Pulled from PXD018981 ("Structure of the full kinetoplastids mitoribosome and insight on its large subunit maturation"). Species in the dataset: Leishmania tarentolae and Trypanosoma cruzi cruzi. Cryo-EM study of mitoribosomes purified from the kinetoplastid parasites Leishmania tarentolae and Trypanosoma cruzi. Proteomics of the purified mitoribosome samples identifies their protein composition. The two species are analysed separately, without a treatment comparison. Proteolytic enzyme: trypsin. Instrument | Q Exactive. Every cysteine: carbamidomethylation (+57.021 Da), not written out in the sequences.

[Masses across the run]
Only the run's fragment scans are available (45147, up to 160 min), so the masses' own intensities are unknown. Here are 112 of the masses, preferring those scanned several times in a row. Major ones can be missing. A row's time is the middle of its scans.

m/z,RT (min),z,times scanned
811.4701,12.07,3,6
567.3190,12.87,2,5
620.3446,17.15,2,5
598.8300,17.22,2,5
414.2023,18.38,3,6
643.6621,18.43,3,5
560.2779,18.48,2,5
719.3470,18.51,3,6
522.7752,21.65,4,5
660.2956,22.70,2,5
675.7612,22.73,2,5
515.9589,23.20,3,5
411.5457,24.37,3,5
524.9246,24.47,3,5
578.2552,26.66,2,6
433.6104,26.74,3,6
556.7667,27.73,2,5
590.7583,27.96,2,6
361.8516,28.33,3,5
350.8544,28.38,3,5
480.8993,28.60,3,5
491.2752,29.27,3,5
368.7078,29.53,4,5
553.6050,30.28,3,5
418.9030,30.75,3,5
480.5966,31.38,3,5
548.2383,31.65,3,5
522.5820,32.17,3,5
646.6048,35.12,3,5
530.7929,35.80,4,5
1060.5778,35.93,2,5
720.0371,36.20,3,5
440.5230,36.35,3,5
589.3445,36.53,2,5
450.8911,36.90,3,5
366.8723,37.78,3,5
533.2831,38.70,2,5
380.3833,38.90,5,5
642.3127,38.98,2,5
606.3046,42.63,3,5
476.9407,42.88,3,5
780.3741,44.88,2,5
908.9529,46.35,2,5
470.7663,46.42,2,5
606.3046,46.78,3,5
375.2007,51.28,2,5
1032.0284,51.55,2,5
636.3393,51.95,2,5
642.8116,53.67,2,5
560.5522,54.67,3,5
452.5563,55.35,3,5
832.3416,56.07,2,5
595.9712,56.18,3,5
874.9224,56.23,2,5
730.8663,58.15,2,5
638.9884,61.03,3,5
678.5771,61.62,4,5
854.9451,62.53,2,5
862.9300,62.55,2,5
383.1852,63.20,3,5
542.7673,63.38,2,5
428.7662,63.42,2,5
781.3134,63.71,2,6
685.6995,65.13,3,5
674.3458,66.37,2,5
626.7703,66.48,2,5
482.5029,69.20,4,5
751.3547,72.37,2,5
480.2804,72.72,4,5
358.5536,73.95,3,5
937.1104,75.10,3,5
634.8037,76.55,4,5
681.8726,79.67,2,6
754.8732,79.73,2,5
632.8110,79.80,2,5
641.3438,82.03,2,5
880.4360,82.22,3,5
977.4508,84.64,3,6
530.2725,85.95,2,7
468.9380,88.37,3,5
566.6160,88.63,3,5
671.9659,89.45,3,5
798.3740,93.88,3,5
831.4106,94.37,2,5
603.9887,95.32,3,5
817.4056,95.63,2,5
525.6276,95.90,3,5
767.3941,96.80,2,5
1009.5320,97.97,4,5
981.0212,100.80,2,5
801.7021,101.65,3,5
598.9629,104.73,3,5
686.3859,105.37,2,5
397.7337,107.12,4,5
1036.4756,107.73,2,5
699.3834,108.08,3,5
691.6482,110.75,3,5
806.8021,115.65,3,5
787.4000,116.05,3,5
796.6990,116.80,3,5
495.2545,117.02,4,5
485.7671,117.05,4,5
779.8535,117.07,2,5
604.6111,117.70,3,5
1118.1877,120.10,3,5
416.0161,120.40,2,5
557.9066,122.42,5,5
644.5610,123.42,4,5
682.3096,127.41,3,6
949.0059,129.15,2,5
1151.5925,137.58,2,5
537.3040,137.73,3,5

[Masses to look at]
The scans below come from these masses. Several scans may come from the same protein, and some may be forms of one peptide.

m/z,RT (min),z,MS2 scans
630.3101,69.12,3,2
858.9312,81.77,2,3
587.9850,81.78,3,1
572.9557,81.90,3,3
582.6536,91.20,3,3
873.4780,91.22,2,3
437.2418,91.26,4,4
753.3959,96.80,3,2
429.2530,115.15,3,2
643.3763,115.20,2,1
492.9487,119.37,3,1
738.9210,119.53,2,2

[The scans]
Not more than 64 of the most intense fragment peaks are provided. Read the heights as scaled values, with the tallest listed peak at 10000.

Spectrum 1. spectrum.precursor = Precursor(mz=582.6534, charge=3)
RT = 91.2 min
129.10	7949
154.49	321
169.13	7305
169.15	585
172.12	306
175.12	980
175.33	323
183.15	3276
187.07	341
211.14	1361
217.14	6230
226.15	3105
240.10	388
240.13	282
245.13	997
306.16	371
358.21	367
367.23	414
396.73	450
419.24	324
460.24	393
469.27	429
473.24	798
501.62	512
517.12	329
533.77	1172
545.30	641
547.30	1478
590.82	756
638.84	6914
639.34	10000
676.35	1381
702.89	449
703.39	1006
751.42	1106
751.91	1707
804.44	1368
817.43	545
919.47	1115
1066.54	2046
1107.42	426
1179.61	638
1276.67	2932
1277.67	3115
Fragment assignments:
- y1 +R, 175.12
- y2 +M, 306.16
- y3 +L, 419.24
- y4 +Q, 547.30
- y5 +E, 676.35
- y6 +K, 804.44
- y7 +D, 919.47
- y7(2+), 460.24
- y8 +F, 1066.54
- y8(2+), 533.77
- y9 +I, 1179.61
- y10 +P, 1276.67
- y10(2+), 638.84
- y11(2+) +K, 702.89
- y12(2+) +P, 751.42
- b2 +IM, 245.13
- a2, 217.14
- PIF internal, 358.21
- PIFD internal, 473.24
- y10(2+)+i, 639.34
- y10+i, 1277.67
Proposed peptide: IMPKPIFDKEQLMR (0.99)
Protein: Uncharacterized protein (C3747_123g100, A0A2V2WCA2, Trypanosoma cruzi)

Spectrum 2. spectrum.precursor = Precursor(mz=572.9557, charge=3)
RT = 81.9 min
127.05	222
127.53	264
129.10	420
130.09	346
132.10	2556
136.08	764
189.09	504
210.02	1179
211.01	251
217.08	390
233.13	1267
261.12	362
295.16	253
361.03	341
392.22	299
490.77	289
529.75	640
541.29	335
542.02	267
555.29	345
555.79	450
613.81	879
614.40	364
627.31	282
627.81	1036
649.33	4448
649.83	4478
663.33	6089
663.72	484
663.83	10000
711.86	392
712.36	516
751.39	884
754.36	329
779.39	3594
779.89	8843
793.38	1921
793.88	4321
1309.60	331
Fragment assignments:
- y1 +L, 132.10
- y2 +Y, 295.16
- y3 +P, 392.22
- b2 +SE, 217.08
- b9(2+), 529.75
- b11(2+) +PV, 627.81
- b12(2+) +A, 663.33
- b13(2+) +P, 711.86
- b14(2+) +Y, 793.38
- a2, 189.09
- immonium Y, 136.08
- b13(2+)+i, 712.36
Proposed peptide: SEEERAAERPVAPYL (0.90)
Protein: Uncharacterized protein (C3747_123g100, A0A2V2WCA2, Trypanosoma cruzi)

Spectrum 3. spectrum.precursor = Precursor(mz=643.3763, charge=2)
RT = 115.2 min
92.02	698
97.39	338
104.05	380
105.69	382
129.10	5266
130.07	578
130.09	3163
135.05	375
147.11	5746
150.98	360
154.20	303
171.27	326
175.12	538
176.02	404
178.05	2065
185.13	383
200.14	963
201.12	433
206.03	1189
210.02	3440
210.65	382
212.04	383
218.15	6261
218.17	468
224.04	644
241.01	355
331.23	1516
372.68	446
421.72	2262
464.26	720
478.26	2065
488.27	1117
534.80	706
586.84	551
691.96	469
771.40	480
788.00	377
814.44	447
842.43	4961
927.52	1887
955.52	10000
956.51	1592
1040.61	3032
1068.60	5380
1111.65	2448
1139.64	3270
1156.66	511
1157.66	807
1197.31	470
Fragment assignments:
- y1 +K, 147.11
- y2 +A, 218.15
- y3 +L, 331.23
- y10(2+), 586.84
- b2 +LS, 201.12
- b4 +MR, 488.27
- b6 +PW, 771.40
- b7 +A, 842.43
- b7(2+), 421.72
- b8 +L, 955.52
- b8(2+), 478.26
- b9 +L, 1068.60
- b9(2+), 534.80
- b10 +A, 1139.64
- y1-18, 129.10
- y1-17, 130.09
- y2-18, 200.14
- a7, 814.44
- a8, 927.52
- a9, 1040.61
- AL internal, 185.13
- immonium M, 104.05
Proposed peptide: LSMRPWALLAK (0.99)
Protein: Uncharacterized protein (C3747_123g100, A0A2V2WCA2, Trypanosoma cruzi)

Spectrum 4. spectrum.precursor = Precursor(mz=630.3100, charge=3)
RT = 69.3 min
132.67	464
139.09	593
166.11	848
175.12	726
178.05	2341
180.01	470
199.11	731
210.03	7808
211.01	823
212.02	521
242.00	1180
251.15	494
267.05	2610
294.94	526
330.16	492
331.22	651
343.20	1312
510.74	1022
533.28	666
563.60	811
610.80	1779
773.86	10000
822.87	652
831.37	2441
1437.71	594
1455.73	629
Fragment assignments:
- y1 +R, 175.12
- y2 +R, 331.22
- y2(2+), 166.11
- y4 +SD, 533.28
- y8(2+), 510.74
- y10(2+) +LS, 610.80
- y13(2+) +PND, 773.86
- y14(2+) +D, 831.37
- b3 +KVD, 343.20
- y14-17(2+), 822.87
Proposed peptide: KVDPNDLSPQFDSDRR (0.90)
Protein: Guide RNA-binding protein of 21 kDa (C4B63_19g26, A0A2V2VIE6, Trypanosoma cruzi)

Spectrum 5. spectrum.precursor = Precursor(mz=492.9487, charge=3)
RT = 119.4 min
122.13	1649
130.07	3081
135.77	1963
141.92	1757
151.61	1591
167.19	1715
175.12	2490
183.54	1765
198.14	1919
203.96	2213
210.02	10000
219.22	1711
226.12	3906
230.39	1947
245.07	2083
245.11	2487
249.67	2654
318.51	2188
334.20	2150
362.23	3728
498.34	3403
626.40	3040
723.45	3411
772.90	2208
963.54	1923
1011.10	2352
Fragment assignments:
- y1 +R, 175.12
- y4 +PII, 498.34
- y4(2+), 249.67
- y6 +GA, 626.40
- y7 +P, 723.45
- y7(2+), 362.23
- GAP internal, 226.12
Proposed peptide: TPQLWGAPGAPIIR (0.90)
Protein: Uncharacterized protein (C3747_123g100, A0A2V2WCA2, Trypanosoma cruzi)

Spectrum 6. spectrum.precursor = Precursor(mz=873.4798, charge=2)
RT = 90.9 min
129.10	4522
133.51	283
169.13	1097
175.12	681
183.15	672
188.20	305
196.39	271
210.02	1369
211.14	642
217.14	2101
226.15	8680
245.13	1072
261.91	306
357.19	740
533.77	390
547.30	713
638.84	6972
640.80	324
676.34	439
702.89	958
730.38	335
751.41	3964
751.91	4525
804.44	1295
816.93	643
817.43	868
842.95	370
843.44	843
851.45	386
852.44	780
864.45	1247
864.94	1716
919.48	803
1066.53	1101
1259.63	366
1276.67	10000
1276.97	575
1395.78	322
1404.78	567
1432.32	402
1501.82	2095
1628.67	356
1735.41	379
The same neutral mass as scan 1, at another charge and at about the same time. Shared peaks include scan 1's y6, y7, y8, y8(2+), y10, y10(2+), y11(2+) and y12(2+).
Fragment assignments:
- y1 +R, 175.12
- y4 +QLM, 547.30
- y5 +E, 676.34
- y6 +K, 804.44
- y7 +D, 919.48
- y8 +F, 1066.53
- y8(2+), 533.77
- y10 +PI, 1276.67
- y10(2+), 638.84
- y11 +K, 1404.78
- y11(2+), 702.89
- y12 +P, 1501.82
- y12(2+), 751.41
- y13(2+) +M, 816.93
- b2 +IM, 245.13
- y10-17, 1259.63
- a2, 217.14
- PI-28 internal, 183.15
- PI internal, 211.14
- PK internal, 226.15
- MPK internal, 357.19
- PIFDKE internal, 730.38
- y12(2+)+i, 751.91
- y13(2+)+i, 817.43
Proposed peptide: IMPKPIFDKEQLMR (0.99)
Protein: Uncharacterized protein (C3747_123g100, A0A2V2WCA2, Trypanosoma cruzi)

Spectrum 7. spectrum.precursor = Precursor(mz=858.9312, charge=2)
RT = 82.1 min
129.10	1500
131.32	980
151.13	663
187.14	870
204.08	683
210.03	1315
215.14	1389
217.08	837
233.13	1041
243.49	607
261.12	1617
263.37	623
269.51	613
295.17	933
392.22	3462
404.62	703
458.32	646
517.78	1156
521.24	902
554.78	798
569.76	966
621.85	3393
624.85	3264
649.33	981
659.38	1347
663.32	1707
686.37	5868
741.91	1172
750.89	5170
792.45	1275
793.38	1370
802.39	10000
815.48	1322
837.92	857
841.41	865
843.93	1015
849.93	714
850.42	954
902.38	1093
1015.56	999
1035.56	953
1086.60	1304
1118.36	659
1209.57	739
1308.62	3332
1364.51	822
Same neutral mass as scan 2, in a different charge state and at about the same time. Shared peaks include scan 2's b2, b12(2+), b14(2+), y2 and y3.
Fragment assignments:
- y2 +YL, 295.17
- y3 +P, 392.22
- y6 +PVA, 659.38
- y7 +R, 815.48
- y9 +AE, 1015.56
- y10 +A, 1086.60
- y11(2+) +R, 621.85
- y12(2+) +E, 686.37
- y13(2+) +E, 750.89
- b2 +SE, 217.08
- b8, 902.38
- b12(2+), 663.32
- b14(2+) +PY, 793.38
- b9-17(2+), 521.24
- b10-17(2+), 569.76
- b12-17, 1308.62
- prec-18(2+), 849.93
- prec-17(2+), 850.42
- PY-28 internal, 233.13
- PY internal, 261.12
Proposed peptide: SEEERAAERPVAPYL (0.99)
Protein: Uncharacterized protein (C3747_123g100, A0A2V2WCA2, Trypanosoma cruzi)

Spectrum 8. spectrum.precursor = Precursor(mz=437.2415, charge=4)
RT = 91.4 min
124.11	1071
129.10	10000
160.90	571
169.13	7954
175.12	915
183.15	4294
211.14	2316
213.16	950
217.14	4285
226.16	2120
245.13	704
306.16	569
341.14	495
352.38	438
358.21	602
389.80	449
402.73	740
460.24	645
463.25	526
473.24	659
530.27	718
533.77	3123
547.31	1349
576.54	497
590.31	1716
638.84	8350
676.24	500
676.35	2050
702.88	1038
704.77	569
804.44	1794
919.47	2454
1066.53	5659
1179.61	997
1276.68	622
Same neutral mass as scan 1, in a different charge state and at about the same time. Recurring here: scan 1's y7, y7(2+), y8, y8(2+), y9, y10, y10(2+) and y11(2+).
Fragment assignments:
- y1 +R, 175.12
- y2 +M, 306.16
- y4 +QL, 547.31
- y5 +E, 676.35
- y6 +K, 804.44
- y6(2+), 402.73
- y7 +D, 919.47
- y7(2+), 460.24
- y8 +F, 1066.53
- y8(2+), 533.77
- y9 +I, 1179.61
- y9(2+), 590.31
- y10 +P, 1276.68
- y10(2+), 638.84
- y11(2+) +K, 702.88
- b2 +IM, 245.13
- y4-17, 530.27
- b8-17(2+), 463.25
- a2, 217.14
- PI-28 internal, 183.15
- PI internal, 211.14
- PK internal, 226.16
- PIF internal, 358.21
- PIFD internal, 473.24
Proposed peptide: IMPKPIFDKEQLMR (0.99)
Protein: Uncharacterized protein (C3747_123g100, A0A2V2WCA2, Trypanosoma cruzi)

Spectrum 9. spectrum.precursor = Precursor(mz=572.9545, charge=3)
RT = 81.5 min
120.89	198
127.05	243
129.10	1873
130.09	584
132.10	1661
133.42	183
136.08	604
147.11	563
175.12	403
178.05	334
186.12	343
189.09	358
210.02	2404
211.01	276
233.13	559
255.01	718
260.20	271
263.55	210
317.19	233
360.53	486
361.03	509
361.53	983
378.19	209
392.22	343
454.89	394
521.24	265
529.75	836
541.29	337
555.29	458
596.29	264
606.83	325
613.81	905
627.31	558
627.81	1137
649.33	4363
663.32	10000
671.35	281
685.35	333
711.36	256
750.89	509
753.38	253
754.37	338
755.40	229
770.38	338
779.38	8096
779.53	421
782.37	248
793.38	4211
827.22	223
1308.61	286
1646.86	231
The same precursor as scan 2 and at about the same time. Recurring here: that scan's b9(2+), b11(2+), b12(2+), b14(2+), y1 and y3.
Fragment assignments:
- y1 +L, 132.10
- y3 +PY, 392.22
- y13(2+), 750.89
- b9(2+), 529.75
- b11(2+) +PV, 627.81
- b12(2+) +A, 663.32
- b14(2+) +PY, 793.38
- b9-17(2+), 521.24
- b12-17, 1308.61
- a2, 189.09
- immonium Y, 136.08
Proposed peptide: SEEERAAERPVAPYL (0.85)
Protein: Uncharacterized protein (C3747_123g100, A0A2V2WCA2, Trypanosoma cruzi)

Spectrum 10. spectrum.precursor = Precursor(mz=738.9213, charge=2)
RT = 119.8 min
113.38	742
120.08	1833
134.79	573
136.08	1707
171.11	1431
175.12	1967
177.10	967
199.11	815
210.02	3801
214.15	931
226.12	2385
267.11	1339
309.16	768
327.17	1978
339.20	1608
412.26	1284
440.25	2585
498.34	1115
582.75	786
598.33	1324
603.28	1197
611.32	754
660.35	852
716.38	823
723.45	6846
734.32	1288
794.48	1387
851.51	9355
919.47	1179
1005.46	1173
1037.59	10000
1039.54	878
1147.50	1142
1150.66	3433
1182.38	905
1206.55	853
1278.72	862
The same neutral mass as scan 5, at another charge and at about the same time. The peaks in common include scan 5's y1, y4 and y7.
Fragment assignments:
- y1 +R, 175.12
- y4 +PII, 498.34
- y7 +PGA, 723.45
- y8 +A, 794.48
- y9 +G, 851.51
- y10 +W, 1037.59
- y11 +L, 1150.66
- y12 +Q, 1278.72
- b2 +TP, 199.11
- b3 +Q, 327.17
- b4 +L, 440.25
- b3-18, 309.16
- a2, 171.11
- a4, 412.26
- PQ internal, 226.12
- PQL internal, 339.20
Proposed peptide: TPQLWGAPGAPIIR (0.99)
Protein: Uncharacterized protein (C3747_123g100, A0A2V2WCA2, Trypanosoma cruzi)

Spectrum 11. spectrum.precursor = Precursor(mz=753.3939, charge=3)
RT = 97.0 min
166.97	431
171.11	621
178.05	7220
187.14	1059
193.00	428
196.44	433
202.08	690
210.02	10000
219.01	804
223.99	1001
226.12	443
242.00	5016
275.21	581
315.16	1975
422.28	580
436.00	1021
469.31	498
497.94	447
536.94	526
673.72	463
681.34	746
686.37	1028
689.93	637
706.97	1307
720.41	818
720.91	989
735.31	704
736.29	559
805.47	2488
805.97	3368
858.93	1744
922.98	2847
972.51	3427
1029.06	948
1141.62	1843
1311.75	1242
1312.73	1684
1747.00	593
Fragment assignments:
- y12(2+), 686.37
- y15(2+) +SEE, 858.93
- y16(2+) +K, 922.98
- y17(2+) +V, 972.51
- y18(2+) +L, 1029.06
- b2 +NS, 202.08
- b3 +L, 315.16
Proposed peptide: NSLVKSEEERAAERPVAPYL (0.90)
Protein: Uncharacterized protein (C3747_123g100, A0A2V2WCA2, Trypanosoma cruzi)

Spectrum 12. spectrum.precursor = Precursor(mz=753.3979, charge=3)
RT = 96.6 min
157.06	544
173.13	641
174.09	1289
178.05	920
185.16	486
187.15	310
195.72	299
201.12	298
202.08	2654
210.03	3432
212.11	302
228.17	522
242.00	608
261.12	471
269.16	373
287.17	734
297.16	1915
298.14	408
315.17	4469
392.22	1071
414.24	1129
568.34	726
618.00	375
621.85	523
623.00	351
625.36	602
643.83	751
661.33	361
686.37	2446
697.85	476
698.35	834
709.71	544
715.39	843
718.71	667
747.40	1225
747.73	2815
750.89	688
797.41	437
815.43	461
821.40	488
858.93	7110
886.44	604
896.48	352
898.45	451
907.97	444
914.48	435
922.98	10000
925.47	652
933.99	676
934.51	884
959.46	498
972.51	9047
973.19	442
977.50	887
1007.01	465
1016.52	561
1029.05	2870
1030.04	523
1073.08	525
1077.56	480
Same precursor as scan 11 and at about the same time. Shared peaks include that scan's b2, b3, y12(2+), y15(2+), y16(2+), y17(2+) and y18(2+).
Fragment assignments:
- y3 +PYL, 392.22
- y11(2+), 621.85
- y12(2+) +E, 686.37
- y13(2+) +E, 750.89
- y15(2+) +SE, 858.93
- y16(2+) +K, 922.98
- y17(2+) +V, 972.51
- y18(2+) +L, 1029.05
- y19(3+) +S, 715.39
- b2 +NS, 202.08
- b3 +L, 315.17
- b4 +V, 414.24
- b17(2+), 933.99
- b3-18, 297.16
- b3-17, 298.14
- b17-17(2+), 925.47
- a2, 174.09
- a3, 287.17
- prec-17(3+), 747.73
- SL-28 internal, 173.13
- SL internal, 201.12
- VK internal, 228.17
- PY internal, 261.12
Proposed peptide: NSLVKSEEERAAERPVAPYL (0.99)
Protein: Uncharacterized protein (C3747_123g100, A0A2V2WCA2, Trypanosoma cruzi)

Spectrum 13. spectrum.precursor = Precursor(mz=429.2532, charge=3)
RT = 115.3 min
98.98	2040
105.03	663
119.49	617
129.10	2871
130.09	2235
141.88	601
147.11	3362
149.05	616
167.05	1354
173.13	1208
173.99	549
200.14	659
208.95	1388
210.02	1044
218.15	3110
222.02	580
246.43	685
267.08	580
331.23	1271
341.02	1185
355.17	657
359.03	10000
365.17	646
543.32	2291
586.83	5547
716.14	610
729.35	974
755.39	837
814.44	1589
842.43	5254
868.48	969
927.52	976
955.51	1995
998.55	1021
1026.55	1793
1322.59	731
The same neutral mass as scan 3, in a different charge state and at about the same time. Recurring here: that scan's b7, b8, y1, y2, y3 and y10(2+).
Fragment assignments:
- y1 +K, 147.11
- y2 +A, 218.15
- y3 +L, 331.23
- y9(2+), 543.32
- y10(2+) +S, 586.83
- b7, 842.43
- b8 +L, 955.51
- y1-18, 129.10
- y1-17, 130.09
- y2-18, 200.14
- a2, 173.13
- a7, 814.44
- a8, 927.52
- PWA internal, 355.17
Proposed peptide: LSMRPWALLAK (0.99)
Protein: Uncharacterized protein (C3747_123g100, A0A2V2WCA2, Trypanosoma cruzi)

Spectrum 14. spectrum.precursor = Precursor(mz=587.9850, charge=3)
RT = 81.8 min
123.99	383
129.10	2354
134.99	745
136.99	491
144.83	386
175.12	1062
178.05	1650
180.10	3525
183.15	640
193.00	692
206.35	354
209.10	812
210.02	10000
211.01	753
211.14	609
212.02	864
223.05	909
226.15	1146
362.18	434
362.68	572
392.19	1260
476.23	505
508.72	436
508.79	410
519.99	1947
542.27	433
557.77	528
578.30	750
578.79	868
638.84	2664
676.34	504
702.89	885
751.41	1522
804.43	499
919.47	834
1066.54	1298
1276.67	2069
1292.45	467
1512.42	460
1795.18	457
Compared with scan 6, the neutral mass is about 15.99 Da heavier. Recurring here: scan 6's y5, y6, y7, y8, y10, y10(2+), y11(2+) and y12(2+).
Fragment assignments:
- y1 +R, 175.12
- y5, 676.34
- y6 +K, 804.43
- y7 +D, 919.47
- y8 +F, 1066.54
- y10 +PI, 1276.67
- y10(2+), 638.84
- y11(2+) +K, 702.89
- y12(2+) +P, 751.41
Proposed peptide: IM(+15.99)PKPIFDKEQLMR (0.99)
Protein: Uncharacterized protein (C3747_123g100, A0A2V2WCA2, Trypanosoma cruzi)

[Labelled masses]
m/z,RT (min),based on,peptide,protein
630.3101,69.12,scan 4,KVDPNDLSPQFDSDRR,Guide RNA-binding protein of 21 kDa (A0A2V2VIE6)
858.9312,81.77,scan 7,SEEERAAERPVAPYL,Uncharacterized protein (A0A2V2WCA2)
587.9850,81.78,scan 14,IM(+15.99)PKPIFDKEQLMR,Uncharacterized protein (A0A2V2WCA2)
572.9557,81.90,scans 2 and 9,SEEERAAERPVAPYL,Uncharacterized protein (A0A2V2WCA2)
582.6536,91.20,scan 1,IMPKPIFDKEQLMR,Uncharacterized protein (A0A2V2WCA2)
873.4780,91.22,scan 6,IMPKPIFDKEQLMR,Uncharacterized protein (A0A2V2WCA2)
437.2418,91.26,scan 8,IMPKPIFDKEQLMR,Uncharacterized protein (A0A2V2WCA2)
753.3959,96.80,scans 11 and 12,NSLVKSEEERAAERPVAPYL,Uncharacterized protein (A0A2V2WCA2)
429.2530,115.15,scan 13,LSMRPWALLAK,Uncharacterized protein (A0A2V2WCA2)
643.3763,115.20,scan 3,LSMRPWALLAK,Uncharacterized protein (A0A2V2WCA2)
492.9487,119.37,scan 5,TPQLWGAPGAPIIR,Uncharacterized protein (A0A2V2WCA2)
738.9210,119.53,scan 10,TPQLWGAPGAPIIR,Uncharacterized protein (A0A2V2WCA2)

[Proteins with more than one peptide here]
- Scans 1, 2, 3, 5, 6, 7, 8, 9, 10, 11, 12, 13 and 14: 5 peptides of Uncharacterized protein (C3747_123g100, A0A2V2WCA2, Trypanosoma cruzi). These scans cover residues 18-31, 111-121, 135-148 and 170-189 of its 189 residues.